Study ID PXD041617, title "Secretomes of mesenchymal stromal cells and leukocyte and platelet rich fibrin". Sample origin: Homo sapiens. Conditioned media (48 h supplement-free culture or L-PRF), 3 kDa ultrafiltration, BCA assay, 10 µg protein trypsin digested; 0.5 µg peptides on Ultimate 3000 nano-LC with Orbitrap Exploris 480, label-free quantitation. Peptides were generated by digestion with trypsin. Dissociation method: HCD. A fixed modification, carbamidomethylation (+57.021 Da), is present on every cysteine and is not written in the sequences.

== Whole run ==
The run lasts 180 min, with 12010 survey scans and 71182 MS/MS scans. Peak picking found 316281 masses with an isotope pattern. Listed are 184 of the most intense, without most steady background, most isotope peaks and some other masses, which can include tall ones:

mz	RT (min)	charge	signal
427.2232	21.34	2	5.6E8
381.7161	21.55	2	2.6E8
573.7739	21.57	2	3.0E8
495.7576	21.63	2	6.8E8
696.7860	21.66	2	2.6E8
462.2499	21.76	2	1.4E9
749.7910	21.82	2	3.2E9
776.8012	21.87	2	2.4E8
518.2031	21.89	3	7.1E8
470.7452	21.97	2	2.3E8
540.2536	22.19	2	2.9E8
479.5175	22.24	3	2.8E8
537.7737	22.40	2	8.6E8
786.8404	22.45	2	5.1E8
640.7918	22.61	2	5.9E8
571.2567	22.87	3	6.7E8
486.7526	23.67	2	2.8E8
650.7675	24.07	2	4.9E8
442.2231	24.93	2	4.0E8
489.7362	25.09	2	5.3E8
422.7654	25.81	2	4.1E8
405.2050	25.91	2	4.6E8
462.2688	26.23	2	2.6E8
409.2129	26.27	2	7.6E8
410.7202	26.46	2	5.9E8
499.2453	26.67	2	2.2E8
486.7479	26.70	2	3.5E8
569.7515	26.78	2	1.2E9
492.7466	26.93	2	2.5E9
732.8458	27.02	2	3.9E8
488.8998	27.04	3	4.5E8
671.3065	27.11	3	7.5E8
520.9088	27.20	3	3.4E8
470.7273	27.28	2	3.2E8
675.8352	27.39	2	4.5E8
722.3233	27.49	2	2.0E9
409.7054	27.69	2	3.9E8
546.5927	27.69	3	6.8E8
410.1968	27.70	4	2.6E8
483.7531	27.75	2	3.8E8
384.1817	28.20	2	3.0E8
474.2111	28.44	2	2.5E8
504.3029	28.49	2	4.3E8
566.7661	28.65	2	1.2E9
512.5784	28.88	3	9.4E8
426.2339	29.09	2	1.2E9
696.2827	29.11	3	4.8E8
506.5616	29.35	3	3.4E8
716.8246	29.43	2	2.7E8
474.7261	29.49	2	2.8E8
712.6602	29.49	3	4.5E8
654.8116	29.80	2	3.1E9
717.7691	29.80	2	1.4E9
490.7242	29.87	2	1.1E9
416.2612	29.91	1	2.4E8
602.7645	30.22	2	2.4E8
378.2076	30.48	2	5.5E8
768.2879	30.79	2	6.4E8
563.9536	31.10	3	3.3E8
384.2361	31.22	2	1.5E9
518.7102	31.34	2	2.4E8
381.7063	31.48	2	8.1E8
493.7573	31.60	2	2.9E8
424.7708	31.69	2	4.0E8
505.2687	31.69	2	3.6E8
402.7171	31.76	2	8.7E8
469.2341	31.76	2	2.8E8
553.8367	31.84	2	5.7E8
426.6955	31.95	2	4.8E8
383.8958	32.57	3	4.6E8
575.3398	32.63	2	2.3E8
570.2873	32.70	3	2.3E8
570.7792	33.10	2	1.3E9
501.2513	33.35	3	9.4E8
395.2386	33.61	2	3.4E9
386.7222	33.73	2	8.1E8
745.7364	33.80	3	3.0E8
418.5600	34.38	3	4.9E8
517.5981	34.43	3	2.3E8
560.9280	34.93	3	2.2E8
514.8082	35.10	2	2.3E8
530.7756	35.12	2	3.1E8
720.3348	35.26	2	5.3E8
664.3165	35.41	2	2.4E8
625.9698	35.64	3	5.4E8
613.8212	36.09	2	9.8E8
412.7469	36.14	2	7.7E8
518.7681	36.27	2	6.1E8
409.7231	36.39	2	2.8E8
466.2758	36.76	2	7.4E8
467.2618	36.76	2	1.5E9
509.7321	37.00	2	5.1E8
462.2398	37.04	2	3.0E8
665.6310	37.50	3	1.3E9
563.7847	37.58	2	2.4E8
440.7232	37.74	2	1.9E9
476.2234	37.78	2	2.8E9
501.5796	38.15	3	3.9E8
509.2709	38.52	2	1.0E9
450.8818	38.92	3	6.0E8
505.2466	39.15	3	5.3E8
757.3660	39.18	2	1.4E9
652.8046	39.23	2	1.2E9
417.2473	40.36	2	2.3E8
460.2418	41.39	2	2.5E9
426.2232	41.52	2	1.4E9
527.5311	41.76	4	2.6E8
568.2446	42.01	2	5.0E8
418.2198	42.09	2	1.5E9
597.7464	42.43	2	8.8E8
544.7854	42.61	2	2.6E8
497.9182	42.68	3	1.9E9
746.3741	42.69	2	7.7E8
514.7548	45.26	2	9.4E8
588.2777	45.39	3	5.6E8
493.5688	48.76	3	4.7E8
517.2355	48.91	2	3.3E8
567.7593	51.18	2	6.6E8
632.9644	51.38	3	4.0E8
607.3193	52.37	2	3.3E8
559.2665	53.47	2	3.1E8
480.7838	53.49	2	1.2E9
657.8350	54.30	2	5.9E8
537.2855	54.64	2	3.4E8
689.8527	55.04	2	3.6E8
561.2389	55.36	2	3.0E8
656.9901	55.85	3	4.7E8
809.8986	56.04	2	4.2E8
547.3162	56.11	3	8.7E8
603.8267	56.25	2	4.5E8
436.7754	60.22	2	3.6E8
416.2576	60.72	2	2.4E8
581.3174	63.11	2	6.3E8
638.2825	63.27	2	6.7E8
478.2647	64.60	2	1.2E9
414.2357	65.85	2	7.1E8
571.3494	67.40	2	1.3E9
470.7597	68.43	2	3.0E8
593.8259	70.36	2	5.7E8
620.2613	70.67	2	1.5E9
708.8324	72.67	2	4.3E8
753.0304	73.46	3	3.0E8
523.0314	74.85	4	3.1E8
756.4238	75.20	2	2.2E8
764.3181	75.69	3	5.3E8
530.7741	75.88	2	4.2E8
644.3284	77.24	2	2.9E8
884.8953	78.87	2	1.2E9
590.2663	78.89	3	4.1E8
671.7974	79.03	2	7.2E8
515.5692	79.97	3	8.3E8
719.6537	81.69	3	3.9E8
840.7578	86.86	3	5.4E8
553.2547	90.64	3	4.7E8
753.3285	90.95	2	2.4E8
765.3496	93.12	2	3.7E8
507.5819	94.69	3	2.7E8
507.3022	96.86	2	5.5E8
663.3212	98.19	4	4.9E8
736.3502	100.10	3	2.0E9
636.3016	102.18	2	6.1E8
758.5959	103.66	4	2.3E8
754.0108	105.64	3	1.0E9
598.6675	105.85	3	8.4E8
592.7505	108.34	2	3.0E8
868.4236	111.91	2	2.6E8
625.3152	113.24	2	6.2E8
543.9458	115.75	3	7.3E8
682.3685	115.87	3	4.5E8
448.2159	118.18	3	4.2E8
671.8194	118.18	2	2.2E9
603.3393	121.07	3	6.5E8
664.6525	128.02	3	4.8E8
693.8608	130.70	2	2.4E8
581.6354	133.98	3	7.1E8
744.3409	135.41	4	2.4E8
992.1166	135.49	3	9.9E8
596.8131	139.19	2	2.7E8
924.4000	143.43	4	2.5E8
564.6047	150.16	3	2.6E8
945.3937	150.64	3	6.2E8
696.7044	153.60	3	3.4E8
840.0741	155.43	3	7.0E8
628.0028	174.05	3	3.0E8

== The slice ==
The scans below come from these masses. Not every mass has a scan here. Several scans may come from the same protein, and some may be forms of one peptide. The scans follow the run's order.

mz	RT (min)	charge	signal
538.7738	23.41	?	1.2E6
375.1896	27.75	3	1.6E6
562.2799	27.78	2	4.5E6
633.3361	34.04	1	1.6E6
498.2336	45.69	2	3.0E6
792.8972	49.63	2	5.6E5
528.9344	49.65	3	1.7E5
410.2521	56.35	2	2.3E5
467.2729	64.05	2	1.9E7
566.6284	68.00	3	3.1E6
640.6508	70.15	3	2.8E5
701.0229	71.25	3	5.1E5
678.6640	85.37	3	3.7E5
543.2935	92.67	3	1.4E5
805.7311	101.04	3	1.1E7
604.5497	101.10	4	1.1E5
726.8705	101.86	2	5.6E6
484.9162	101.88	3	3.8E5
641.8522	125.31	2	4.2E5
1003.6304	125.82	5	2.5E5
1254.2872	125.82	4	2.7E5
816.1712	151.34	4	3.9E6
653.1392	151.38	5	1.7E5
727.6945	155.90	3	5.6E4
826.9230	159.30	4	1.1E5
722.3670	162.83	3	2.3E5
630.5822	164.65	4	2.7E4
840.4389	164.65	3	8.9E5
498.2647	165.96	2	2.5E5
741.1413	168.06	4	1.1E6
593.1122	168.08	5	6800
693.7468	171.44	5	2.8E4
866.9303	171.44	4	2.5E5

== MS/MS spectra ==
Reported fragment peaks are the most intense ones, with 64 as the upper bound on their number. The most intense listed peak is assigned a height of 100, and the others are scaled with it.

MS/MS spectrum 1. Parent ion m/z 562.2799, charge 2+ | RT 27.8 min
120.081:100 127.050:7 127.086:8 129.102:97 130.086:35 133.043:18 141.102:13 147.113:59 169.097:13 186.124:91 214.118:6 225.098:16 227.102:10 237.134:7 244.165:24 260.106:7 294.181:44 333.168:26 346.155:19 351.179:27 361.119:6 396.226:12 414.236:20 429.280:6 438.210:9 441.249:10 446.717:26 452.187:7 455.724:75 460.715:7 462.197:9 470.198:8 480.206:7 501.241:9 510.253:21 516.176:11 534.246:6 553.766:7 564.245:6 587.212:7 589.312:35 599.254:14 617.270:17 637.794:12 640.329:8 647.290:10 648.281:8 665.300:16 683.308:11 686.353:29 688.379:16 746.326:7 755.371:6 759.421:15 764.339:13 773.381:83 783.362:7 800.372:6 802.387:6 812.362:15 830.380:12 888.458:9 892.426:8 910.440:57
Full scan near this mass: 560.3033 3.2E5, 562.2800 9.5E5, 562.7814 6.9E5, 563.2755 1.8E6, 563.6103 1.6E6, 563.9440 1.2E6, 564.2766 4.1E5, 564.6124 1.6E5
Candidates, best first:
#1 NVHSGSTFFK - 99%
Annotated peaks:
120.081 100 imm F
127.050 7 none
127.086 8 none
129.102 97 y1-18
130.086 35 y1-17
133.043 18 none
141.102 13 none
147.113 59 y1
169.097 13 none
186.124 91 a2
214.118 6 b2
225.098 16 int HS
227.102 10 none
237.134 7 int VH
244.165 24 none
260.106 7 none
294.181 44 y2
333.168 26 b3-18
346.155 19 none
351.179 27 b3
361.119 6 none
396.226 12 none
414.236 20 none
429.280 6 none
438.210 9 b4
441.249 10 y3
446.717 26 y8-18(2+)
452.187 7 none
455.724 75 y8(2+)
460.715 7 none
462.197 9 none
470.198 8 none
480.206 7 none
501.241 9 none
510.253 21 none
516.176 11 none
534.246 6 none
553.766 7 precursor-17(2+)
564.245 6 none
587.212 7 none
589.312 35 none
599.254 14 none
617.270 17 none
637.794 12 none
640.329 8 none
647.290 10 none
648.281 8 none
665.300 16 b7-18
683.308 11 b7
686.353 29 y6
688.379 16 none
746.326 7 none
755.371 6 y7-18
759.421 15 none
764.339 13 none
773.381 83 y7
783.362 7 none
800.372 6 none
802.387 6 a8
812.362 15 b8-18
830.380 12 b8
888.458 9 none
892.426 8 y8-18
910.440 57 y8

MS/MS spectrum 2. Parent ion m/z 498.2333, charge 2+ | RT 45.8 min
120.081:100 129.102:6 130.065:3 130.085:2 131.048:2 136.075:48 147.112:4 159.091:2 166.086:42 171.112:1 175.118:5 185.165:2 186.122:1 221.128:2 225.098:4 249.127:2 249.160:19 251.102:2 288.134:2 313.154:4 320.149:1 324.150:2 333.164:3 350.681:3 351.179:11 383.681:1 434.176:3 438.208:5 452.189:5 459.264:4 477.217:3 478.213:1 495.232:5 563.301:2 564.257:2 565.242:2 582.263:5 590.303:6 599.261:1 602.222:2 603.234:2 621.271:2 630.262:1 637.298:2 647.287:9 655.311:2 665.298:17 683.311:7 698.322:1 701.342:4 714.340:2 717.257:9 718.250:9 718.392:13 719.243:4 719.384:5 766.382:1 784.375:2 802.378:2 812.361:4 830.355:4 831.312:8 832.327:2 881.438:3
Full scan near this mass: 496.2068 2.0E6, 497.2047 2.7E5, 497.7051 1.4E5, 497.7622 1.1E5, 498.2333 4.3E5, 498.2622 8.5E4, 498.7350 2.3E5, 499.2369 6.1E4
Against scan 1, this peptide measures about 128.09 Da lighter. Shared peaks include that scan's b3, b4 and b7. Shifted by that mass: that scan's y2 to 166.09 (y1 here), y3 to 313.15 (y2 here).
Candidates, best first:
#1 NVHSGSTFF - 99%
Annotated peaks:
120.081 100 imm F
129.102 6 none
130.065 3 none
130.085 2 none
131.048 2 none
136.075 48 none
147.112 4 none
159.091 2 none
166.086 42 y1
171.112 1 none
175.118 5 none
185.165 2 none
186.122 1 a2
221.128 2 none
225.098 4 int HS
249.127 2 none
249.160 19 none
251.102 2 none
288.134 2 none
313.154 4 y2
320.149 1 none
324.150 2 none
333.164 3 b3-18
350.681 3 none
351.179 11 b3
383.681 1 none
434.176 3 none
438.208 5 b4
452.189 5 none
459.264 4 none
477.217 3 b5-18
478.213 1 none
495.232 5 b5
563.301 2 none
564.257 2 b6-18
565.242 2 b6-17
582.263 5 b6
590.303 6 none
599.261 1 none
602.222 2 none
603.234 2 none
621.271 2 none
630.262 1 none
637.298 2 none
647.287 9 none
655.311 2 none
665.298 17 b7-18
683.311 7 b7
698.322 1 none
701.342 4 none
714.340 2 none
717.257 9 none
718.250 9 none
718.392 13 none
719.243 4 none
719.384 5 none
766.382 1 none
784.375 2 none
802.378 2 none
812.361 4 b8-18
830.355 4 none
831.312 8 none
832.327 2 none
881.438 3 none

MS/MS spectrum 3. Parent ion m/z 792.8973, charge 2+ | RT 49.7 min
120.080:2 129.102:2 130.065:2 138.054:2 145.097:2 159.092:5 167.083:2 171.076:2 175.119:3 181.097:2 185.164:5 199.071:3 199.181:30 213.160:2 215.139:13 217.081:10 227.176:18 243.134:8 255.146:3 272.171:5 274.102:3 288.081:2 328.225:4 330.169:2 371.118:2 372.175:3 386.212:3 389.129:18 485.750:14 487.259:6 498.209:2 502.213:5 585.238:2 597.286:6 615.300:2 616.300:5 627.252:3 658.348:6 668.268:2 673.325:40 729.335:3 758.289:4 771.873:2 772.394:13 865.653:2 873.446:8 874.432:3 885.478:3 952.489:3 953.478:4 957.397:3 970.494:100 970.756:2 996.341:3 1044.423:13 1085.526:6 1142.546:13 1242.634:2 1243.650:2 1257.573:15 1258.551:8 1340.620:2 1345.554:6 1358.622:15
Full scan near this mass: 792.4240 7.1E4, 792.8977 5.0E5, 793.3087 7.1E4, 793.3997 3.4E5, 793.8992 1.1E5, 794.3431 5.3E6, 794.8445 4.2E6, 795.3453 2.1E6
Candidates, best first:
#1 LLTDGDPTVGETNPR - 99%
Annotated peaks:
120.080 2 none
129.102 2 none
130.065 2 none
138.054 2 none
145.097 2 none
159.092 5 none
167.083 2 none
171.076 2 none
175.119 3 y1
181.097 2 none
185.164 5 none
199.071 3 int TD-18
199.181 30 a2
213.160 2 none
215.139 13 int LT
217.081 10 int TD
227.176 18 b2
243.134 8 none
255.146 3 y2-17
272.171 5 y2
274.102 3 int TDG
288.081 2 int DGD
328.225 4 b3
330.169 2 none
371.118 2 none
372.175 3 none
386.212 3 y3
389.129 18 int TDGD
485.750 14 y9(2+)
487.259 6 y4
498.209 2 none
502.213 5 none
585.238 2 none
597.286 6 b6-18
615.300 2 b6
616.300 5 y5
627.252 3 none
658.348 6 none
668.268 2 none
673.325 40 y6
729.335 3 none
758.289 4 none
771.873 2 none
772.394 13 y7
865.653 2 none
873.446 8 y8
874.432 3 none
885.478 3 none
952.489 3 y9-18
953.478 4 y9-17
957.397 3 none
970.494 100 y9
970.756 2 none
996.341 3 none
1044.423 13 none
1085.526 6 y10
1142.546 13 y11
1242.634 2 none
1243.650 2 none
1257.573 15 y12
1258.551 8 none
1340.620 2 y13-18
1345.554 6 none
1358.622 15 y13

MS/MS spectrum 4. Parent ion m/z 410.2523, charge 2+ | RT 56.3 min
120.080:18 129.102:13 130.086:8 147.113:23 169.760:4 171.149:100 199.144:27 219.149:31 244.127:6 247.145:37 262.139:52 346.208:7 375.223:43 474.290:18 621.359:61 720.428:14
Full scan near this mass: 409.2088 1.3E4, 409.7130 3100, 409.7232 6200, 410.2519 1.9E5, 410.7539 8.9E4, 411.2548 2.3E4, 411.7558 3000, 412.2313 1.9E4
Candidates, best first:
#1 VVFVIDK - 99%
Annotated peaks:
120.080 18 imm F
129.102 13 y1-18
130.086 8 y1-17
147.113 23 y1
169.760 4 none
171.149 100 a2
199.144 27 b2
219.149 31 int VF-28
244.127 6 y2-18
247.145 37 int VF
262.139 52 y2
346.208 7 b3
375.223 43 y3
474.290 18 y4
621.359 61 y5
720.428 14 y6

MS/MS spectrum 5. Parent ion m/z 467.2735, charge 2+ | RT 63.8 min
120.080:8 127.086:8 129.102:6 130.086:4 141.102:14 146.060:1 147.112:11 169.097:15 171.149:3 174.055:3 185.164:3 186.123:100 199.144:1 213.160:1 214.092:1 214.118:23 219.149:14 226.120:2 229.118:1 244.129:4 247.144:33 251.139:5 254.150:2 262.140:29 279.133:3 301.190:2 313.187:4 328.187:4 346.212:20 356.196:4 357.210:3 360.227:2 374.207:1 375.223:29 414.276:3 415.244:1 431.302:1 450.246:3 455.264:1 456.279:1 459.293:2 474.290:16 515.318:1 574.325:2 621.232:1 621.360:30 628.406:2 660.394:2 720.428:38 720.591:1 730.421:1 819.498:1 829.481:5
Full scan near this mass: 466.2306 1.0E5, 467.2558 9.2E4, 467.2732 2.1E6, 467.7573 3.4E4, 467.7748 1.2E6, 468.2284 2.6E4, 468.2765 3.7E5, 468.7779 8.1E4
Against scan 4, the neutral mass is about 114.04 Da heavier. The peaks in common include that scan's y1, y2, y3, y4, y5 and y6. Shifted by that mass: that scan's b2 to 313.19 (b3 here).
Candidates, best first:
#1 NVVFVIDK - 99%
Annotated peaks:
120.080 8 imm F
127.086 8 none
129.102 6 y1-18
130.086 4 y1-17
141.102 14 none
146.060 1 none
147.112 11 y1
169.097 15 none
171.149 3 int VV-28
174.055 3 none
185.164 3 int VI-28
186.123 100 a2
199.144 1 int VV
213.160 1 int VI
214.092 1 none
214.118 23 b2
219.149 14 int VF-28
226.120 2 none
229.118 1 int ID
244.129 4 y2-18
247.144 33 int VF
251.139 5 none
254.150 2 none
262.140 29 y2
279.133 3 none
301.190 2 none
313.187 4 b3
328.187 4 int VID
346.212 20 int VVF
356.196 4 none
357.210 3 y3-18
360.227 2 int FVI
374.207 1 none
375.223 29 y3
414.276 3 none
415.244 1 none
431.302 1 none
450.246 3 none
455.264 1 none
456.279 1 y4-18
459.293 2 int VFVI
474.290 16 y4
515.318 1 none
574.325 2 none
621.232 1 none
621.360 30 y5
628.406 2 none
660.394 2 none
720.428 38 y6
720.591 1 none
730.421 1 none
819.498 1 y7
829.481 5 none

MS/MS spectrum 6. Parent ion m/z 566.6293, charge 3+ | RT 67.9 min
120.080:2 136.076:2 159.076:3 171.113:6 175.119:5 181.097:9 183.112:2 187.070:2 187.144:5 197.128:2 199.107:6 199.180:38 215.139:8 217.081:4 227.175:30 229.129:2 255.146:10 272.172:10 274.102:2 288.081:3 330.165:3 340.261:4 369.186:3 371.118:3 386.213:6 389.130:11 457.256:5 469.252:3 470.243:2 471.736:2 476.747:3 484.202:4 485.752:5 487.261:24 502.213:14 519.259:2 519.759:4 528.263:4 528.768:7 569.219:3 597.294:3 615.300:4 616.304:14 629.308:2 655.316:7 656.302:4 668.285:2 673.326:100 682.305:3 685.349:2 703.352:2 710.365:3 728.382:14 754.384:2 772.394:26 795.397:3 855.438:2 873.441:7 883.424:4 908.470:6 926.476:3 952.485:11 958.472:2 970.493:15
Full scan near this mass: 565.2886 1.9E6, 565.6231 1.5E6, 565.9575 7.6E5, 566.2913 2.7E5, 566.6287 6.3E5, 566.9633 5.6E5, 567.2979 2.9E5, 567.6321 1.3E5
Against scan 3, this peptide measures about 113.09 Da heavier. Recurring here: that scan's y3, y4, y5, y6, y7, y8, y9 and y9(2+). Shifted by that mass: scan 3's b6 to 728.38 (b7 here).
Candidates, best first:
#1 ILLTDGDPTVGETNPR - 99%
Annotated peaks:
120.080 2 none
136.076 2 none
159.076 3 int GE-28
171.113 6 int PT-28
175.119 5 y1
181.097 9 int PT-18
183.112 2 none
187.070 2 int GE
187.144 5 int LT-28
197.128 2 int LT-18
199.107 6 int PT
199.180 38 a2
215.139 8 int LT
217.081 4 int TD
227.175 30 b2
229.129 2 none
255.146 10 y2-17
272.172 10 y2
274.102 2 int TDG
288.081 3 int DGD
330.165 3 int LTD
340.261 4 b3
369.186 3 y3-17
371.118 3 none
386.213 6 y3
389.130 11 int TDGD
457.256 5 none
469.252 3 y4-18
470.243 2 none
471.736 2 none
476.747 3 y9-18(2+)
484.202 4 none
485.752 5 y9(2+)
487.261 24 y4
502.213 14 none
519.259 2 none
519.759 4 none
528.263 4 none
528.768 7 none
569.219 3 none
597.294 3 none
615.300 4 none
616.304 14 y5
629.308 2 none
655.316 7 y6-18
656.302 4 y6-17
668.285 2 none
673.326 100 y6
682.305 3 none
685.349 2 none
703.352 2 none
710.365 3 b7-18
728.382 14 b7
754.384 2 y7-18
772.394 26 y7
795.397 3 none
855.438 2 y8-18
873.441 7 y8
883.424 4 none
908.470 6 b9-18
926.476 3 b9
952.485 11 y9-18
958.472 2 none
970.493 15 y9

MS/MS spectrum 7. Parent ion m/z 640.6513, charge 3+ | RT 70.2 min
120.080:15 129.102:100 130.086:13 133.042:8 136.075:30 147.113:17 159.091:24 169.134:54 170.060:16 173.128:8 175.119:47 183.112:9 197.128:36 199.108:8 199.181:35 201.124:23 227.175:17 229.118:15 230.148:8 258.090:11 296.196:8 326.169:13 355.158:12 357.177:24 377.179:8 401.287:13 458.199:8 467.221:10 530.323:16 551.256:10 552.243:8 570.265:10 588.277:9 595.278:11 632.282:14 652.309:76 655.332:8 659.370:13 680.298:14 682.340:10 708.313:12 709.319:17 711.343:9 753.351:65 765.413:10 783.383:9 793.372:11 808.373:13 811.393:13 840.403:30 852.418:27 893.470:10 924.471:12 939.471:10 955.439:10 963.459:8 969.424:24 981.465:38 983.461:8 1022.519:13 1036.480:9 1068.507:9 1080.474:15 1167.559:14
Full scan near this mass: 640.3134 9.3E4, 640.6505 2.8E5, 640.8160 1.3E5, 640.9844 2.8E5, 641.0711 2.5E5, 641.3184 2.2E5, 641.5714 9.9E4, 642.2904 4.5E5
Candidates, best first:
#1 LLSDPEQGVEVTGQYER - 99%
Annotated peaks:
120.080 15 none
129.102 100 none
130.086 13 none
133.042 8 none
136.075 30 imm Y
147.113 17 none
159.091 24 none
169.134 54 none
170.060 16 none
173.128 8 none
175.119 47 y1
183.112 9 none
197.128 36 none
199.108 8 none
199.181 35 a2
201.124 23 none
227.175 17 b2
229.118 15 none
230.148 8 none
258.090 11 none
296.196 8 b3-18
326.169 13 none
355.158 12 int PEQ
357.177 24 none
377.179 8 y6(2+)
401.287 13 none
458.199 8 none
467.221 10 y3
530.323 16 none
551.256 10 none
552.243 8 none
570.265 10 none
588.277 9 none
595.278 11 y4
632.282 14 none
652.309 76 y5
655.332 8 b6
659.370 13 none
680.298 14 none
682.340 10 none
708.313 12 none
709.319 17 none
711.343 9 none
753.351 65 y6
765.413 10 none
783.383 9 b7
793.372 11 none
808.373 13 none
811.393 13 none
840.403 30 b8
852.418 27 y7
893.470 10 none
924.471 12 none
939.471 10 b9
955.439 10 none
963.459 8 y8-18
969.424 24 none
981.465 38 y8
983.461 8 none
1022.519 13 none
1036.480 9 none
1068.507 9 b10
1080.474 15 none
1167.559 14 none

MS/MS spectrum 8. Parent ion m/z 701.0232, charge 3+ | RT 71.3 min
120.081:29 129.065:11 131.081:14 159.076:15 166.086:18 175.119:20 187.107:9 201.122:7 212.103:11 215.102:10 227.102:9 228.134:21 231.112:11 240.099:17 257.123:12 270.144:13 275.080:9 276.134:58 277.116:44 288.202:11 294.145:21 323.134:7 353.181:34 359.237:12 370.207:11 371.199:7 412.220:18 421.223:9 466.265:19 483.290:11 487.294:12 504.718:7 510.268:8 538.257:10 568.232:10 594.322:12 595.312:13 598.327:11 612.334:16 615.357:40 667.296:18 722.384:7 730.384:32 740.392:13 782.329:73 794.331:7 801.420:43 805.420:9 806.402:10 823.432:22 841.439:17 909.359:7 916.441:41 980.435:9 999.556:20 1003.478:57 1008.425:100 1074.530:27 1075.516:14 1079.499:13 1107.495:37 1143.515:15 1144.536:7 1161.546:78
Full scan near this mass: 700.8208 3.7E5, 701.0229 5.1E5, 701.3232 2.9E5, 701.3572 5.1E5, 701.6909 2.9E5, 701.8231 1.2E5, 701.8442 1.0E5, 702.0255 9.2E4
Candidates, best first:
#1 QQLLEQTVSASDADQQALR - 99%
Annotated peaks:
120.081 29 none
129.065 11 none
131.081 14 int SA-28
159.076 15 int SA
166.086 18 none
175.119 20 y1
187.107 9 int VS
201.122 7 int TV
212.103 11 none
215.102 10 none
227.102 9 none
228.134 21 none
231.112 11 none
240.099 17 b2-17
257.123 12 b2
270.144 13 none
275.080 9 none
276.134 58 none
277.116 44 none
288.202 11 y2
294.145 21 none
323.134 7 none
353.181 34 b3-17
359.237 12 y3
370.207 11 b3
371.199 7 none
412.220 18 none
421.223 9 none
466.265 19 b4-17
483.290 11 b4
487.294 12 y4
504.718 7 none
510.268 8 none
538.257 10 none
568.232 10 none
594.322 12 b5-18
595.312 13 b5-17
598.327 11 y5-17
612.334 16 b5
615.357 40 y5
667.296 18 none
722.384 7 b6-18
730.384 32 y6
740.392 13 b6
782.329 73 none
794.331 7 none
801.420 43 y7
805.420 9 none
806.402 10 none
823.432 22 b7-18
841.439 17 b7
909.359 7 none
916.441 41 y8
980.435 9 none
999.556 20 none
1003.478 57 y9
1008.425 100 none
1074.530 27 none
1075.516 14 none
1079.499 13 none
1107.495 37 none
1143.515 15 none
1144.536 7 none
1161.546 78 y11

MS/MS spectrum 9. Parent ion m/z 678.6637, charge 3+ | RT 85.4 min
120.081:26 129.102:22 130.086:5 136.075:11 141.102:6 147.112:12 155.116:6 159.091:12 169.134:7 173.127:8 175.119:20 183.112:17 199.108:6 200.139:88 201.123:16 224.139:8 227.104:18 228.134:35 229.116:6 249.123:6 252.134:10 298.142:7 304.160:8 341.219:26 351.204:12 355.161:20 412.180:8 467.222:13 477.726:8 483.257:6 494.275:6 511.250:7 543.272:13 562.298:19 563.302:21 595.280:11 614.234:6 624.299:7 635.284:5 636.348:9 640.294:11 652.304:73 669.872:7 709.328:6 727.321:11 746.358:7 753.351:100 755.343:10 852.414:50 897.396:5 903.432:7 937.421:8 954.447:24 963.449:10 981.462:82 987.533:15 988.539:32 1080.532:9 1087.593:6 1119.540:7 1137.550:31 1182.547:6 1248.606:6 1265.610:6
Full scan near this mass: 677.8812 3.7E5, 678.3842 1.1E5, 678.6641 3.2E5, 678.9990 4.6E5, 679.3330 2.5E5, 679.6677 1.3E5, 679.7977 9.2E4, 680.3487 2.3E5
Against scan 7, the neutral mass is about 114.04 Da heavier. Shared peaks include that scan's y1, y3, y4, y5, y6, y7 and y8. Shifted by that mass: that scan's b2 to 341.22 (b3 here), b8 to 954.45 (b9 here), b10 to 1182.55 (b11 here).
Candidates, best first:
#1 NLLSDPEQGVEVTGQYER - 99%
Annotated peaks:
120.081 26 none
129.102 22 none
130.086 5 none
136.075 11 imm Y
141.102 6 none
147.112 12 none
155.116 6 none
159.091 12 none
169.134 7 none
173.127 8 int LS-28
175.119 20 y1
183.112 17 int LS-18
199.108 6 int PE-28
200.139 88 a2
201.123 16 int LS
224.139 8 none
227.104 18 int PE
228.134 35 b2
229.116 6 int VE
249.123 6 none
252.134 10 none
298.142 7 y4(2+)
304.160 8 y2
341.219 26 b3
351.204 12 none
355.161 20 int PEQ
412.180 8 int PEQG
467.222 13 y3
477.726 8 none
483.257 6 none
494.275 6 none
511.250 7 int PEQGV
543.272 13 b5
562.298 19 none
563.302 21 none
595.280 11 y4
614.234 6 none
624.299 7 y11-18(2+)
635.284 5 y5-17
636.348 9 none
640.294 11 int PEQGVE
652.304 73 y5
669.872 7 none
709.328 6 none
727.321 11 none
746.358 7 y13(2+)
753.351 100 y6
755.343 10 none
852.414 50 y7
897.396 5 none
903.432 7 none
937.421 8 b9-17
954.447 24 b9
963.449 10 y8-18
981.462 82 y8
987.533 15 none
988.539 32 none
1080.532 9 y9
1087.593 6 none
1119.540 7 y10-18
1137.550 31 y10
1182.547 6 b11
1248.606 6 y11-17
1265.610 6 y11

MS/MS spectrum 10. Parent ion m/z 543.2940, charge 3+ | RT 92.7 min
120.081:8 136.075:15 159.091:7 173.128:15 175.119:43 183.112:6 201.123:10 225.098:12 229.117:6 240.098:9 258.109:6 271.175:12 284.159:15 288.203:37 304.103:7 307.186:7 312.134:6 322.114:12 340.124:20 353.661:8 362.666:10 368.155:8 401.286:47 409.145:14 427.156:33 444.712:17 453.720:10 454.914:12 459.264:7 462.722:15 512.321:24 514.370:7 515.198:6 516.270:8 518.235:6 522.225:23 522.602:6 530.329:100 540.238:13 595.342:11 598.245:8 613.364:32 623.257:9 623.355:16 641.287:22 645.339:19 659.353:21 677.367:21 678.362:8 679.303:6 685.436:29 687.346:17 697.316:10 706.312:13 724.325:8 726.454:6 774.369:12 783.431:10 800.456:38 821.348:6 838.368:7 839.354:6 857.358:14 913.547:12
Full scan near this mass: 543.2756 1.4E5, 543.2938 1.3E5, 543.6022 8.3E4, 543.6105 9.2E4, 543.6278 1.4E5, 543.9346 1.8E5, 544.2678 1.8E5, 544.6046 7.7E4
Candidates, best first:
#1 EQQETVLDGNLIIR - 99%
Annotated peaks:
120.081 8 none
136.075 15 none
159.091 7 none
173.128 15 none
175.119 43 y1
183.112 6 none
201.123 10 none
225.098 12 none
229.117 6 none
240.098 9 b2-18
258.109 6 b2
271.175 12 y2-17
284.159 15 none
288.203 37 y2
304.103 7 none
307.186 7 none
312.134 6 none
322.114 12 none
340.124 20 none
353.661 8 none
362.666 10 none
368.155 8 b3-18
401.286 47 y3
409.145 14 none
427.156 33 none
444.712 17 none
453.720 10 none
454.914 12 none
459.264 7 none
462.722 15 none
512.321 24 none
514.370 7 y4
515.198 6 none
516.270 8 none
518.235 6 none
522.225 23 none
522.602 6 none
530.329 100 none
540.238 13 none
595.342 11 none
598.245 8 b5-18
613.364 32 none
623.257 9 none
623.355 16 none
641.287 22 none
645.339 19 none
659.353 21 none
677.367 21 y12-17(2+)
678.362 8 none
679.303 6 none
685.436 29 y6
687.346 17 none
697.316 10 b6-18
706.312 13 none
724.325 8 none
726.454 6 none
774.369 12 none
783.431 10 y7-17
800.456 38 y7
821.348 6 none
838.368 7 none
839.354 6 none
857.358 14 none
913.547 12 y8

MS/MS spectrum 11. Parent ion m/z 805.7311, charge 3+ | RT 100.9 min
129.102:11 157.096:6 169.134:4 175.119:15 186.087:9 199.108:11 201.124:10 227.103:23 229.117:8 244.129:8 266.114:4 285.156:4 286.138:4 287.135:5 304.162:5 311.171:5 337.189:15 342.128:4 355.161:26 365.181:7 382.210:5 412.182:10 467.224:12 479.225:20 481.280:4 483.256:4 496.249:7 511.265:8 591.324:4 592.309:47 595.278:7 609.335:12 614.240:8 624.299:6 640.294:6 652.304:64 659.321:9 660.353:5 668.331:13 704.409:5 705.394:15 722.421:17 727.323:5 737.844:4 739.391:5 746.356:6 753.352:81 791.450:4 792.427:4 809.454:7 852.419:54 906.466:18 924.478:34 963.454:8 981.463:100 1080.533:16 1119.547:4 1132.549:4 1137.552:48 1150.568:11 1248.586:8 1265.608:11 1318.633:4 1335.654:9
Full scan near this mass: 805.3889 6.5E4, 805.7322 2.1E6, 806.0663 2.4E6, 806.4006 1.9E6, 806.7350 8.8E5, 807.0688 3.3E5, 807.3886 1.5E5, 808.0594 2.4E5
Against scan 9, the neutral mass is about 381.20 Da heavier. Shared peaks include that scan's y5, y6, y7, y8, y9, y10, y11 and y13(2+). Shifted by that mass: that scan's b2 to 609.34 (b6 here), b3 to 722.42 (b7 here), b5 to 924.48 (b9 here), b9 to 1335.65 (b13 here).
Candidates, best first:
#1 QGPVNLLSDPEQGVEVTGQYER - 99%
Annotated peaks:
129.102 11 int GV-28
157.096 6 int GV
169.134 4 none
175.119 15 y1
186.087 9 b2
199.108 11 int PE-28
201.124 10 int LS
227.103 23 int PE
229.117 8 int VE
244.129 8 none
266.114 4 b3-17
285.156 4 int QGV
286.138 4 int GVE
287.135 5 y2-17
304.162 5 y2
311.171 5 int PVN
337.189 15 none
342.128 4 int DPE
355.161 26 int PEQ
365.181 7 b4-17
382.210 5 b4
412.182 10 int PEQG
467.224 12 y3
479.225 20 b5-17
481.280 4 none
483.256 4 none
496.249 7 b5
511.265 8 none
591.324 4 b6-18
592.309 47 b6-17
595.278 7 y4
609.335 12 b6
614.240 8 none
624.299 6 y11-18(2+)
640.294 6 int PEQGVE
652.304 64 y5
659.321 9 none
660.353 5 none
668.331 13 none
704.409 5 b7-18
705.394 15 b7-17
722.421 17 b7
727.323 5 none
737.844 4 y13-17(2+)
739.391 5 none
746.356 6 y13(2+)
753.352 81 y6
791.450 4 none
792.427 4 b8-17
809.454 7 b8
852.419 54 y7
906.466 18 b9-18
924.478 34 b9
963.454 8 y8-18
981.463 100 y8
1080.533 16 y9
1119.547 4 y10-18
1132.549 4 none
1137.552 48 y10
1150.568 11 b11
1248.586 8 y11-17
1265.608 11 y11
1318.633 4 b13-17
1335.654 9 b13

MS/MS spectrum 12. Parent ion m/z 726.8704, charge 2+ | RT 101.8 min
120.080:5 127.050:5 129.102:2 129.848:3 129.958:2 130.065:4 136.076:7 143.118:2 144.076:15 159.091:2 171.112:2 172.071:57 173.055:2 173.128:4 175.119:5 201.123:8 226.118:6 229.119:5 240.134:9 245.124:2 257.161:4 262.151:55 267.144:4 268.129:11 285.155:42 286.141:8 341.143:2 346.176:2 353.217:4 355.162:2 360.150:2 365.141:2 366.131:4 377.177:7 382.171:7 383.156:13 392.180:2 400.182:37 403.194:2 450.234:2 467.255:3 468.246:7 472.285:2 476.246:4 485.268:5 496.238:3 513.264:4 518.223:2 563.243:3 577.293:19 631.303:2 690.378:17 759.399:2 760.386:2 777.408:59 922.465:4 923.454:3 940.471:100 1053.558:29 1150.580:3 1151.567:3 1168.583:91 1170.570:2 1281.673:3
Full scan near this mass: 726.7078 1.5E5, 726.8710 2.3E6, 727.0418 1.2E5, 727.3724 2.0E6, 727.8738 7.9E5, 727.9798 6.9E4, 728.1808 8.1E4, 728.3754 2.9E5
Candidates, best first:
#1 NGIDIYSLTVDSR - 99%
Annotated peaks:
120.080 5 none
127.050 5 none
129.102 2 none
129.848 3 none
129.958 2 none
130.065 4 none
136.076 7 imm Y
143.118 2 int GI-28
144.076 15 a2
159.091 2 none
171.112 2 int GI
172.071 57 b2
173.055 2 none
173.128 4 int SL-28
175.119 5 y1
201.123 8 int SL
226.118 6 none
229.119 5 int ID
240.134 9 none
245.124 2 y2-17
257.161 4 a3
262.151 55 y2
267.144 4 b3-18
268.129 11 b3-17
285.155 42 b3
286.141 8 int GID
341.143 2 none
346.176 2 none
353.217 4 none
355.162 2 none
360.150 2 y3-17
365.141 2 none
366.131 4 none
377.177 7 y3
382.171 7 b4-18
383.156 13 b4-17
392.180 2 int DIY
400.182 37 b4
403.194 2 none
450.234 2 none
467.255 3 none
468.246 7 none
472.285 2 none
476.246 4 y4
485.268 5 a5
496.238 3 b5-17
513.264 4 b5
518.223 2 none
563.243 3 none
577.293 19 y5
631.303 2 none
690.378 17 y6
759.399 2 y7-18
760.386 2 y7-17
777.408 59 y7
922.465 4 y8-18
923.454 3 y8-17
940.471 100 y8
1053.558 29 y9
1150.580 3 y10-18
1151.567 3 y10-17
1168.583 91 y10
1170.570 2 none
1281.673 3 y11

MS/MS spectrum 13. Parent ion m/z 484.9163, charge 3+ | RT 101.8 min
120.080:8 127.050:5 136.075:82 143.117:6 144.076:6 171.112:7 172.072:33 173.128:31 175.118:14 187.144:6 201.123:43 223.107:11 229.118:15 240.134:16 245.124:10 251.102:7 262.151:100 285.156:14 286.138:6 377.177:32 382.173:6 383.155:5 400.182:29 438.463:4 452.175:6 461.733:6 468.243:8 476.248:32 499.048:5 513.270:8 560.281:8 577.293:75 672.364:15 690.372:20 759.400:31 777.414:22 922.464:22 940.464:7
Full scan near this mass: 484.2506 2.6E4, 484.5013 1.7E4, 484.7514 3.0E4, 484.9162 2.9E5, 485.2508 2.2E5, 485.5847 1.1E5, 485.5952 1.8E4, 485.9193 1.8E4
The same neutral mass as scan 12, in a different charge state and at about the same time. The peaks in common include that scan's y1, y2, y3, y4, y5, y6, y7 and y8.
Candidates, best first:
#1 NGIDIYSLTVDSR - 99%
Annotated peaks:
120.080 8 none
127.050 5 none
136.075 82 imm Y
143.117 6 int GI-28
144.076 6 a2
171.112 7 int GI
172.072 33 b2
173.128 31 int SL-28
175.118 14 y1
187.144 6 none
201.123 43 int SL
223.107 11 int YS-28
229.118 15 int ID
240.134 16 none
245.124 10 y2-17
251.102 7 int YS
262.151 100 y2
285.156 14 b3
286.138 6 int GID
377.177 32 y3
382.173 6 b4-18
383.155 5 b4-17
400.182 29 b4
438.463 4 none
452.175 6 none
461.733 6 y8-18(2+)
468.243 8 none
476.248 32 y4
499.048 5 none
513.270 8 b5
560.281 8 none
577.293 75 y5
672.364 15 y6-18
690.372 20 y6
759.400 31 y7-18
777.414 22 y7
922.464 22 y8-18
940.464 7 y8

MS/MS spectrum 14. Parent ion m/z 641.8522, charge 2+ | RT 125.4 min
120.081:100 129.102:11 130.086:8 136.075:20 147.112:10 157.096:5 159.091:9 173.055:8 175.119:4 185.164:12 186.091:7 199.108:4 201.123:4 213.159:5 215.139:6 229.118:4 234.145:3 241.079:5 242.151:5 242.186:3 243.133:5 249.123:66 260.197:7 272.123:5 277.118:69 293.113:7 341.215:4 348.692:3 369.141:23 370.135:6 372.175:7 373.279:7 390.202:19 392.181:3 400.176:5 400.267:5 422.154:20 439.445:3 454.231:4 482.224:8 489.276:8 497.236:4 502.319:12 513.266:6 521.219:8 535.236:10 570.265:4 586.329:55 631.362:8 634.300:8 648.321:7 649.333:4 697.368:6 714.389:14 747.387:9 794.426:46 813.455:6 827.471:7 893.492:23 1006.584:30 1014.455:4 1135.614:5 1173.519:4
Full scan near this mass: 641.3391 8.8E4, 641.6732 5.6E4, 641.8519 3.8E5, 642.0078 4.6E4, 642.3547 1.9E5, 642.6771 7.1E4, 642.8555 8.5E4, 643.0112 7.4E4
Candidates, best first:
#1 FELVYEELLK - 99%
Annotated peaks:
120.081 100 imm F
129.102 11 y1-18
130.086 8 y1-17
136.075 20 imm Y
147.112 10 y1
157.096 5 none
159.091 9 none
173.055 8 none
175.119 4 none
185.164 12 int LV-28
186.091 7 none
199.108 4 none
201.123 4 none
213.159 5 int LV
215.139 6 int EL-28
229.118 4 none
234.145 3 none
241.079 5 none
242.151 5 none
242.186 3 y2-18
243.133 5 int EL
249.123 66 a2
260.197 7 y2
272.123 5 none
277.118 69 b2
293.113 7 int YE
341.215 4 none
348.692 3 none
369.141 23 none
370.135 6 none
372.175 7 int EEL
373.279 7 y3
390.202 19 b3
392.181 3 int VYE
400.176 5 none
400.267 5 none
422.154 20 int YEE
439.445 3 none
454.231 4 none
482.224 8 none
489.276 8 b4
497.236 4 none
502.319 12 y4
513.266 6 none
521.219 8 int VYEE
535.236 10 int YEEL
570.265 4 none
586.329 55 none
631.362 8 y5
634.300 8 none
648.321 7 none
649.333 4 none
697.368 6 none
714.389 14 none
747.387 9 none
794.426 46 y6
813.455 6 none
827.471 7 none
893.492 23 y7
1006.584 30 y8
1014.455 4 none
1135.614 5 y9
1173.519 4 none

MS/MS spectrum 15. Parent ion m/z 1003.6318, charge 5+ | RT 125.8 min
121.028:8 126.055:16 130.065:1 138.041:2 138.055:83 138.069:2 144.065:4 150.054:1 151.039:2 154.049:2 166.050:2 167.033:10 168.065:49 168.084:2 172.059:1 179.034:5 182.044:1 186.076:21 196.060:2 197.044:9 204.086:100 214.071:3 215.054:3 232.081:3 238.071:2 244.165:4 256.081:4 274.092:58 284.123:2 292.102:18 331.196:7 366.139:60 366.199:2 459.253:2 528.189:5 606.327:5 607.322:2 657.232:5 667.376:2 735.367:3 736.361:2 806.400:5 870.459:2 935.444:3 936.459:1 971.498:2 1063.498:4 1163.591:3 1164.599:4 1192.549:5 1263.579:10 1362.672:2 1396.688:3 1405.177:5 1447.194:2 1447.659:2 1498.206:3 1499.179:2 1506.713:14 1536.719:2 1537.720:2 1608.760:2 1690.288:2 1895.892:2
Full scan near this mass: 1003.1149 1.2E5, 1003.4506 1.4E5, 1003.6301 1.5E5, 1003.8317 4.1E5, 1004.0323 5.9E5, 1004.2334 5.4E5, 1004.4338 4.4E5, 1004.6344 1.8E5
Candidates, best first:
#1 LPTQN(HexNAc4Hex5NeuAc2)ITFQTESSVAEQEAEFQSPK - 90%
Annotated peaks:
121.028 8 none
126.055 16 none
130.065 1 none
138.041 2 none
138.055 83 HexNAc fragment oxonium
138.069 2 none
144.065 4 HexNAc fragment oxonium
150.054 1 none
151.039 2 none
154.049 2 none
166.050 2 none
167.033 10 none
168.065 49 HexNAc-2H2O oxonium
168.084 2 none
172.059 1 none
179.034 5 none
182.044 1 none
186.076 21 HexNAc-H2O oxonium
196.060 2 none
197.044 9 none
204.086 100 HexNAc oxonium
214.071 3 none
215.054 3 none
232.081 3 none
238.071 2 none
244.165 4 y2
256.081 4 none
274.092 58 NeuAc-H2O oxonium
284.123 2 none
292.102 18 NeuAc oxonium
331.196 7 y3
366.139 60 HexHexNAc oxonium
366.199 2 none
459.253 2 y4
528.189 5 Hex2HexNAc oxonium
606.327 5 y5
607.322 2 none
657.232 5 HexHexNAcNeuAc oxonium
667.376 2 b6
735.367 3 y6
736.361 2 none
806.400 5 y7
870.459 2 none
935.444 3 y8
936.459 1 none
971.498 2 none
1063.498 4 y9
1163.591 3 none
1164.599 4 none
1192.549 5 y10
1263.579 10 y11
1362.672 2 none
1396.688 3 none
1405.177 5 Y0(2+)
1447.194 2 none
1447.659 2 none
1498.206 3 none
1499.179 2 none
1506.713 14 Y1(2+)
1536.719 2 y14
1537.720 2 y14+i
1608.760 2 none
1690.288 2 none
1895.892 2 none

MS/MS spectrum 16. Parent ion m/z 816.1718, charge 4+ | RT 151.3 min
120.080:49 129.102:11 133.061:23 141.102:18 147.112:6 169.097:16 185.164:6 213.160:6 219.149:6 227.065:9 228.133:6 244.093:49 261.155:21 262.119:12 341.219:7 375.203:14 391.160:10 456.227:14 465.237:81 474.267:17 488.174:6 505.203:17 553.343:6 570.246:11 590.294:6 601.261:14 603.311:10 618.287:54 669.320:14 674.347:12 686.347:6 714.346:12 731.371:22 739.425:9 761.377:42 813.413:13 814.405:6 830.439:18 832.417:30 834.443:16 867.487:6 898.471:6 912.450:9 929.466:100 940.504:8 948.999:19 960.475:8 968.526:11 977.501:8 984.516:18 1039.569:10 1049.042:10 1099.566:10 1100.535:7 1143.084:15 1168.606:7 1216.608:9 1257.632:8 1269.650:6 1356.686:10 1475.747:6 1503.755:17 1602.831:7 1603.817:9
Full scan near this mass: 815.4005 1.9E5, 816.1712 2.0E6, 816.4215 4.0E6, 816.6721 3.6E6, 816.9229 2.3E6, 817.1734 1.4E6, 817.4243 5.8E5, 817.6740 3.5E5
Candidates, best first:
#1 DQFNLIVFSTEATQWRPSLVPASAENVNK - 99%
Annotated peaks:
120.080 49 imm F
129.102 11 y1-18
133.061 23 none
141.102 18 int PA-28
147.112 6 y1
169.097 16 int PA
185.164 6 int IV-28
213.160 6 int IV
219.149 6 none
227.065 9 b2-17
228.133 6 int NL
244.093 49 b2
261.155 21 y2
262.119 12 int FN
341.219 7 int NLI
375.203 14 int FNL
391.160 10 b3
456.227 14 y9-18(2+)
465.237 81 y9(2+)
474.267 17 y4
488.174 6 b4-17
505.203 17 b4
553.343 6 none
570.246 11 none
590.294 6 a5
601.261 14 b5-17
603.311 10 y5
618.287 54 b5
669.320 14 none
674.347 12 y6
686.347 6 none
714.346 12 b6-17
731.371 22 b6
739.425 9 none
761.377 42 y7
813.413 13 b7-17
814.405 6 y8-18
830.439 18 b7
832.417 30 y8
834.443 16 y15(2+)
867.487 6 none
898.471 6 y16(2+)
912.450 9 none
929.466 100 y9
940.504 8 none
948.999 19 y17(2+)
960.475 8 b8-17
968.526 11 none
977.501 8 b8
984.516 18 y18(2+)
1039.569 10 none
1049.042 10 y19(2+)
1099.566 10 y20(2+)
1100.535 7 none
1143.084 15 y21(2+)
1168.606 7 none
1216.608 9 y22(2+)
1257.632 8 y23-17(2+)
1269.650 6 none
1356.686 10 none
1475.747 6 none
1503.755 17 none
1602.831 7 none
1603.817 9 none

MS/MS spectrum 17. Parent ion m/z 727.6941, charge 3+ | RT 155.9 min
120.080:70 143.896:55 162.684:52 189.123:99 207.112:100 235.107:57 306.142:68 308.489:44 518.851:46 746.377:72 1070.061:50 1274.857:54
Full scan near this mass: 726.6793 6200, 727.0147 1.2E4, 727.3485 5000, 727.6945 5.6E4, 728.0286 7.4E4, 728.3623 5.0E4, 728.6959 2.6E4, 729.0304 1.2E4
Candidates, best first:
#1 SFAAGIQALGGTNINDAM(ox)LMAV - 35%
#2 SFAAGIQALGGTNINDAMLM(ox)AV - 25%
Positional isomers that this scan does not fully resolve.
Annotated peaks, assuming the first:
120.080 70 imm F
143.896 55 none
162.684 52 none
189.123 99 y2
207.112 100 a2
235.107 57 b2
306.142 68 b3
308.489 44 none
518.851 46 none
746.377 72 b8
1070.061 50 none
1274.857 54 none

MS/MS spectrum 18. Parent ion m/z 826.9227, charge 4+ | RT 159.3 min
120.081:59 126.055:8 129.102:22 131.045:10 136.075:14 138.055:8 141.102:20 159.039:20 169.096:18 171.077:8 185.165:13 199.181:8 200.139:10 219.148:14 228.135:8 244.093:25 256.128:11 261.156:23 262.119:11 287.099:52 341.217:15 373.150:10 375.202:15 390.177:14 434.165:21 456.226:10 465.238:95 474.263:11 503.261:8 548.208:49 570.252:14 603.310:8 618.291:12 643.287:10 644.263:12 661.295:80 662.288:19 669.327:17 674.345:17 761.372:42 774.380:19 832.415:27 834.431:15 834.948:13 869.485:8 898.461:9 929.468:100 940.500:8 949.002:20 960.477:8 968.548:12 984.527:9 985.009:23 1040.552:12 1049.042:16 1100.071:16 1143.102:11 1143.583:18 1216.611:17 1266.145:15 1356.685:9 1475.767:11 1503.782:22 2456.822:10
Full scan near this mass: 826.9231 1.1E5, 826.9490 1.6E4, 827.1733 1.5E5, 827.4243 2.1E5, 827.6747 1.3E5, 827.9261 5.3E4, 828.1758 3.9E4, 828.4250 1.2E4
Against scan 16, this peptide measures about 43.00 Da heavier. Shared peaks include scan 16's y9, y9(2+), y15(2+), y16(2+), y17(2+), y18(2+), y19(2+) and y22(2+). Shifted by that mass: that scan's b2 to 287.10, b3 to 434.17, b4 to 548.21, b5 to 661.30, b6 to 774.38.
Candidates, best first:
#1 (carb)-DQFNLIVFSTEATQWRPSLVPASAENVNK - 85%
Annotated peaks:
120.081 59 imm F
126.055 8 none
129.102 22 y1-18
131.045 10 a1
136.075 14 none
138.055 8 none
141.102 20 int PA-28
159.039 20 b1
169.096 18 int PA
171.077 8 none
185.165 13 none
199.181 8 none
200.139 10 int NL-28
219.148 14 none
228.135 8 int NL
244.093 25 int EN
256.128 11 int PAS
261.156 23 y2
262.119 11 int FN
287.099 52 b2
341.217 15 int NLI
373.150 10 none
375.202 15 int FNL
390.177 14 int QFN
434.165 21 b3
456.226 10 y9-18(2+)
465.238 95 y9(2+)
474.263 11 y4
503.261 8 int QFNL
548.208 49 b4
570.252 14 int PASAEN
603.310 8 y5
618.291 12 none
643.287 10 b5-18
644.263 12 b5-17
661.295 80 b5
662.288 19 none
669.327 17 none
674.345 17 y6
761.372 42 y7
774.380 19 b6
832.415 27 y8
834.431 15 y15(2+)
834.948 13 none
869.485 8 none
898.461 9 y16(2+)
929.468 100 y9
940.500 8 y17-17(2+)
949.002 20 y17(2+)
960.477 8 none
968.548 12 none
984.527 9 y18(2+)
985.009 23 none
1040.552 12 none
1049.042 16 y19(2+)
1100.071 16 none
1143.102 11 none
1143.583 18 none
1216.611 17 y22(2+)
1266.145 15 y23(2+)
1356.685 9 none
1475.767 11 none
1503.782 22 none
2456.822 10 none

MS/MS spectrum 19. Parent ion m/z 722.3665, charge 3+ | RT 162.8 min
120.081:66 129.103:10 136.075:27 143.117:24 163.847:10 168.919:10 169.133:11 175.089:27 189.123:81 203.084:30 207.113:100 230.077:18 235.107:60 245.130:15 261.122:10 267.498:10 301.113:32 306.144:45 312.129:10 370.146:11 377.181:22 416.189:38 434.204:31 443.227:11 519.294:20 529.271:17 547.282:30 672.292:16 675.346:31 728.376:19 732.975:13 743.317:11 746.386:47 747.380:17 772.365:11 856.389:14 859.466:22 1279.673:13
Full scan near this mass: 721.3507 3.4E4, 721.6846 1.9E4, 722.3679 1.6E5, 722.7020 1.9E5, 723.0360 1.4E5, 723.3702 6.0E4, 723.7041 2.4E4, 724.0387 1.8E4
Candidates, best first:
#1 SFAAGIQALGGTNINDAMLMAV - 90%
Annotated peaks:
120.081 66 imm F
129.103 10 none
136.075 27 none
143.117 24 none
163.847 10 none
168.919 10 none
169.133 11 none
175.089 27 int AM-28
189.123 81 y2
203.084 30 int AM
207.113 100 a2
230.077 18 int ND
235.107 60 b2
245.130 15 int ML
261.122 10 none
267.498 10 none
301.113 32 int NDA
306.144 45 b3
312.129 10 none
370.146 11 none
377.181 22 b4
416.189 38 b5-18
434.204 31 b5
443.227 11 int TNIN
519.294 20 a6
529.271 17 b6-18
547.282 30 b6
672.292 16 none
675.346 31 b7
728.376 19 b8-18
732.975 13 none
743.317 11 none
746.386 47 b8
747.380 17 none
772.365 11 none
856.389 14 none
859.466 22 b9
1279.673 13 none

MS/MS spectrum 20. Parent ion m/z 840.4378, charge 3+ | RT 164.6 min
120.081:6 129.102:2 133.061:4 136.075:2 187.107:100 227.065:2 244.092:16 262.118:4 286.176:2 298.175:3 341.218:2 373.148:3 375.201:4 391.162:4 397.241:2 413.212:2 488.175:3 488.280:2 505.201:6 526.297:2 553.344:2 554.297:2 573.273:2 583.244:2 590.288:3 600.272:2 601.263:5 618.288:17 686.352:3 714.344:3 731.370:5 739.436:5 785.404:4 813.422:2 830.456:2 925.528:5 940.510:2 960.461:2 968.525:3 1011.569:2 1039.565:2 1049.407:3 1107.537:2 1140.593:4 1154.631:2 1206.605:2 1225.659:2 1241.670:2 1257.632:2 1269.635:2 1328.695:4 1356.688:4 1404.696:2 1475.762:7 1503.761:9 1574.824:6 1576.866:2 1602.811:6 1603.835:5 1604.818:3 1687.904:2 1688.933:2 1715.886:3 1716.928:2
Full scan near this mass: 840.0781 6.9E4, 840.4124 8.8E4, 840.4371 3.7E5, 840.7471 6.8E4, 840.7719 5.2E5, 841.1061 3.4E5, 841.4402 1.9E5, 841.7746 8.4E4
Against scan 16, the neutral mass is about 742.37 Da lighter. The peaks in common include scan 16's b2, b3, b4, b5 and b6.
Candidates, best first:
#1 DQFNLIVFSTEATQWRPSLVPA - 99%
Annotated peaks:
120.081 6 imm F
129.102 2 none
133.061 4 none
136.075 2 none
187.107 100 y2
227.065 2 b2-17
244.092 16 b2
262.118 4 int FN
286.176 2 y3
298.175 3 int PSL
341.218 2 int NLI
373.148 3 b3-18
375.201 4 int FNL
391.162 4 b3
397.241 2 int PSLV
413.212 2 none
488.175 3 b4-17
488.280 2 none
505.201 6 b4
526.297 2 none
553.344 2 none
554.297 2 none
573.273 2 none
583.244 2 none
590.288 3 a5
600.272 2 b5-18
601.263 5 b5-17
618.288 17 b5
686.352 3 none
714.344 3 b6-17
731.370 5 b6
739.436 5 y7
785.404 4 none
813.422 2 b7-17
830.456 2 none
925.528 5 y8
940.510 2 none
960.461 2 b16-17(2+)
968.525 3 none
1011.569 2 none
1039.565 2 none
1049.407 3 none
1107.537 2 none
1140.593 4 none
1154.631 2 y10
1206.605 2 b21-18(2+)
1225.659 2 y11
1241.670 2 none
1257.632 2 none
1269.635 2 none
1328.695 4 none
1356.688 4 none
1404.696 2 none
1475.762 7 none
1503.761 9 none
1574.824 6 none
1576.866 2 none
1602.811 6 none
1603.835 5 none
1604.818 3 none
1687.904 2 none
1688.933 2 none
1715.886 3 none
1716.928 2 none

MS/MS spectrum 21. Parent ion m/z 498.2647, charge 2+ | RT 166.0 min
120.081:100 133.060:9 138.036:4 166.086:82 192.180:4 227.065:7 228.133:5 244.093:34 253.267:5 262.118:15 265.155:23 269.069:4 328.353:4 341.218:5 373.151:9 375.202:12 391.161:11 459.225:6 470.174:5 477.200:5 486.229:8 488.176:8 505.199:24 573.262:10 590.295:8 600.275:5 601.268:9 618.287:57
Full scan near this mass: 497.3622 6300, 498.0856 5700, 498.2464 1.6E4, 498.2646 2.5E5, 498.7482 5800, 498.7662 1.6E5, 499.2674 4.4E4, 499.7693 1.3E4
Compared with scan 20, the neutral mass is about 1523.78 Da lighter. Shared peaks include that scan's b2, b3, b4 and b5.
Candidates, best first:
#1 DQFNLIVF - 99%
Annotated peaks:
120.081 100 imm F
133.060 9 none
138.036 4 none
166.086 82 y1
192.180 4 none
227.065 7 b2-17
228.133 5 int NL
244.093 34 b2
253.267 5 none
262.118 15 int FN
265.155 23 y2
269.069 4 none
328.353 4 none
341.218 5 int NLI
373.151 9 b3-18
375.202 12 int FNL
391.161 11 b3
459.225 6 none
470.174 5 none
477.200 5 none
486.229 8 none
488.176 8 b4-17
505.199 24 b4
573.262 10 none
590.295 8 a5
600.275 5 b5-18
601.268 9 none
618.287 57 b5

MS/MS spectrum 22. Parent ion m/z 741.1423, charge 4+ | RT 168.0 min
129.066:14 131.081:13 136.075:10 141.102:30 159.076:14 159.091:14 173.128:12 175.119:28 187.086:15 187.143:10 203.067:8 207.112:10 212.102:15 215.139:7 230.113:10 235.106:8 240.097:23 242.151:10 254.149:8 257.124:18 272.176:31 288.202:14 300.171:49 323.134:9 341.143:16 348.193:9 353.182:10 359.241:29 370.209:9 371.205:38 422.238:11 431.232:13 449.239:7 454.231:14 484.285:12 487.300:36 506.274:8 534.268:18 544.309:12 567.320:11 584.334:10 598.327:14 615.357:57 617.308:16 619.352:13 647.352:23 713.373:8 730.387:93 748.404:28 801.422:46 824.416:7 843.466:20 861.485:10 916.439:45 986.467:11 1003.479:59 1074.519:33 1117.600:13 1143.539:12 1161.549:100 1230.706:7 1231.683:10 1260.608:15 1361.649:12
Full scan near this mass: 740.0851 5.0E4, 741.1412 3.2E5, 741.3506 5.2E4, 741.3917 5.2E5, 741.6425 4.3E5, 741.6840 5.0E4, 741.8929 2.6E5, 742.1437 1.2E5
Against scan 8, the neutral mass is about 860.49 Da heavier. Recurring here: that scan's y3, y4, y5, y6, y7, y8, y9 and y11. Shifted by that mass: scan 8's b2 to 1117.60 (b9 here), b3 to 1230.71 (b10 here).
Candidates, best first:
#1 LWAYLTIQQLLEQTVSASDADQQALR - 99%
Annotated peaks:
129.066 14 none
131.081 13 int SA-28
136.075 10 imm Y
141.102 30 none
159.076 14 int SA
159.091 14 imm W
173.128 12 none
175.119 28 y1
187.086 15 none
187.143 10 int LT-28
203.067 8 int SD
207.112 10 int AY-28
212.102 15 int QT-18
215.139 7 int LT
230.113 10 int QT
235.106 8 int AY
240.097 23 none
242.151 10 int IQ
254.149 8 none
257.124 18 int QQ
272.176 31 a2
288.202 14 y2
300.171 49 b2
323.134 9 none
341.143 16 none
348.193 9 int AYL
353.182 10 none
359.241 29 y3
370.209 9 int IQQ
371.205 38 b3
422.238 11 none
431.232 13 none
449.239 7 int AYLT
454.231 14 none
484.285 12 none
487.300 36 y4
506.274 8 a4
534.268 18 b4
544.309 12 none
567.320 11 none
584.334 10 none
598.327 14 y5-17
615.357 57 y5
617.308 16 none
619.352 13 none
647.352 23 b5
713.373 8 none
730.387 93 y6
748.404 28 b6
801.422 46 y7
824.416 7 none
843.466 20 b7-18
861.485 10 b7
916.439 45 y8
986.467 11 y9-17
1003.479 59 y9
1074.519 33 y10
1117.600 13 b9
1143.539 12 y11-18
1161.549 100 y11
1230.706 7 b10
1231.683 10 none
1260.608 15 y12
1361.649 12 y13

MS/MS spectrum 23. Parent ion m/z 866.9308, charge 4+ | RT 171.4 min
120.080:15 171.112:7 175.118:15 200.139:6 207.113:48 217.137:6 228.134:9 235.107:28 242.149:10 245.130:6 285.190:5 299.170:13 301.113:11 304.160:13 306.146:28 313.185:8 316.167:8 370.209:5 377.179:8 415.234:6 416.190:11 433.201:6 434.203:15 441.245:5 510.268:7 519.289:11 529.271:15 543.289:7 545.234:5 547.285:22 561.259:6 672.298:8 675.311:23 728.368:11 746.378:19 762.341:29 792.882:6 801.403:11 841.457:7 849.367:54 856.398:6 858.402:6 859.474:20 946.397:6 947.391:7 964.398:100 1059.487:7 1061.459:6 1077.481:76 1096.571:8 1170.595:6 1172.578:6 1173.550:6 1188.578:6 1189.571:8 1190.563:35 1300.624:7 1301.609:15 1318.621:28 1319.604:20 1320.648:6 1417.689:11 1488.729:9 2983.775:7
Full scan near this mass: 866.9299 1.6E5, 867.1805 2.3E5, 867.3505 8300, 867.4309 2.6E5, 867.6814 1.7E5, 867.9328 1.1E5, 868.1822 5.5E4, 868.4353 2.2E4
Compared with scan 19, the neutral mass is about 1299.62 Da heavier. Shared peaks include scan 19's b2, b3, b4, b5, b6, b8 and b9. Shifted by that mass: that scan's y2 to 1488.73 (y13 here).
Candidates, best first:
#1 SFAAGIQALGGTNINDAMLMAVQLLDSSNQEER - 90%
Annotated peaks:
120.080 15 imm F
171.112 7 int GI
175.118 15 y1
200.139 6 int NI-28
207.113 48 a2
217.137 6 int ML-28
228.134 9 int NI
235.107 28 b2
242.149 10 int IQ
245.130 6 int ML
285.190 5 none
299.170 13 int GIQ
301.113 11 int NDA
304.160 13 y2
306.146 28 b3
313.185 8 int IQA
316.167 8 int AML
370.209 5 int AGIQ
377.179 8 b4
415.234 6 int LMAV
416.190 11 b5-18
433.201 6 y3
434.203 15 b5
441.245 5 none
510.268 7 none
519.289 11 a6
529.271 15 b6-18
543.289 7 none
545.234 5 none
547.285 22 b6
561.259 6 y4
672.298 8 none
675.311 23 y5
728.368 11 b8-18
746.378 19 b8
762.341 29 y6
792.882 6 none
801.403 11 none
841.457 7 b9-18
849.367 54 y7
856.398 6 none
858.402 6 y15-17(2+)
859.474 20 b9
946.397 6 y8-18
947.391 7 none
964.398 100 y8
1059.487 7 y9-18
1061.459 6 none
1077.481 76 y9
1096.571 8 none
1170.595 6 b13-18
1172.578 6 none
1173.550 6 y10-17
1188.578 6 b13
1189.571 8 none
1190.563 35 y10
1300.624 7 y11-18
1301.609 15 y11-17
1318.621 28 y11
1319.604 20 none
1320.648 6 none
1417.689 11 y12
1488.729 9 y13
2983.775 7 none

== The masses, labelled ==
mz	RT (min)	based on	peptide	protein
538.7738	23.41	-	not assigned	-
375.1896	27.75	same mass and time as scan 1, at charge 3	NVHSGSTFFK	ITIH4
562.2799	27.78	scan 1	NVHSGSTFFK	ITIH4
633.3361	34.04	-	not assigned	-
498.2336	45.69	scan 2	NVHSGSTFF	ITIH4
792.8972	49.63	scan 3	LLTDGDPTVGETNPR	ITIH4
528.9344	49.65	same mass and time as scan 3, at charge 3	LLTDGDPTVGETNPR	ITIH4
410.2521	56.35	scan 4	VVFVIDK	ITIH4
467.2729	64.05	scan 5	NVVFVIDK	ITIH4
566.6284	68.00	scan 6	ILLTDGDPTVGETNPR	ITIH4
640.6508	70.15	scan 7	LLSDPEQGVEVTGQYER	ITIH4
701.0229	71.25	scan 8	QQLLEQTVSASDADQQALR	ITIH4
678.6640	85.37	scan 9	NLLSDPEQGVEVTGQYER	ITIH4
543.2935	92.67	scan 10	EQQETVLDGNLIIR	ITIH4
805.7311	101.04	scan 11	QGPVNLLSDPEQGVEVTGQYER	ITIH4
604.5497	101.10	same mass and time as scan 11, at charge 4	QGPVNLLSDPEQGVEVTGQYER	ITIH4
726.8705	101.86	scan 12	NGIDIYSLTVDSR	ITIH4
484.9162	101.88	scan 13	NGIDIYSLTVDSR	ITIH4
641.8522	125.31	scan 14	FELVYEELLK	ITIH4
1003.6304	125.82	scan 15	LPTQN(HexNAc4Hex5NeuAc2)ITFQTESSVAEQEAEFQSPK	ITIH4
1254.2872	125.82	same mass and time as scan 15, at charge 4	LPTQN(HexNAc4Hex5NeuAc2)ITFQTESSVAEQEAEFQSPK	ITIH4
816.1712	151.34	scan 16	DQFNLIVFSTEATQWRPSLVPASAENVNK	ITIH4
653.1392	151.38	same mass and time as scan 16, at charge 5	DQFNLIVFSTEATQWRPSLVPASAENVNK	ITIH4
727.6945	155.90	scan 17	SFAAGIQALGGTNINDAM(ox)LMAV (only a guess)	ITIH4, if the peptide is right
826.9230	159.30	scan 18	(carb)-DQFNLIVFSTEATQWRPSLVPASAENVNK	ITIH4
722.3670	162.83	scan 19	SFAAGIQALGGTNINDAMLMAV	ITIH4
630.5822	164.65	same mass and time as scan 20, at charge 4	DQFNLIVFSTEATQWRPSLVPA	ITIH4
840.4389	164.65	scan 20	DQFNLIVFSTEATQWRPSLVPA	ITIH4
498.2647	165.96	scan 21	DQFNLIVF	ITIH4
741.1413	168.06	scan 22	LWAYLTIQQLLEQTVSASDADQQALR	ITIH4
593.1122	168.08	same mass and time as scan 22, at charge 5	LWAYLTIQQLLEQTVSASDADQQALR	ITIH4
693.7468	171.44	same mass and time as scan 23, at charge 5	SFAAGIQALGGTNINDAMLMAVQLLDSSNQEER	ITIH4
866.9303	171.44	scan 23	SFAAGIQALGGTNINDAMLMAVQLLDSSNQEER	ITIH4

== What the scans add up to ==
- Scans 1, 2, 3, 4, 5, 6, 7, 8, 9, 10, 11, 12, 13, 14, 15, 16, 18, 19, 20, 21, 22 and 23: 20 peptides of Inter-alpha-trypsin inhibitor heavy chain H4 (ITIH4, Q14624). These scans cover residues 31-43, 142-151, 227-240, 274-281, 308-336, 339-371, 381-396, 513-537, 547-572, 617-626 and 754-775 of its 930 residues. Scan 17 may belong here too.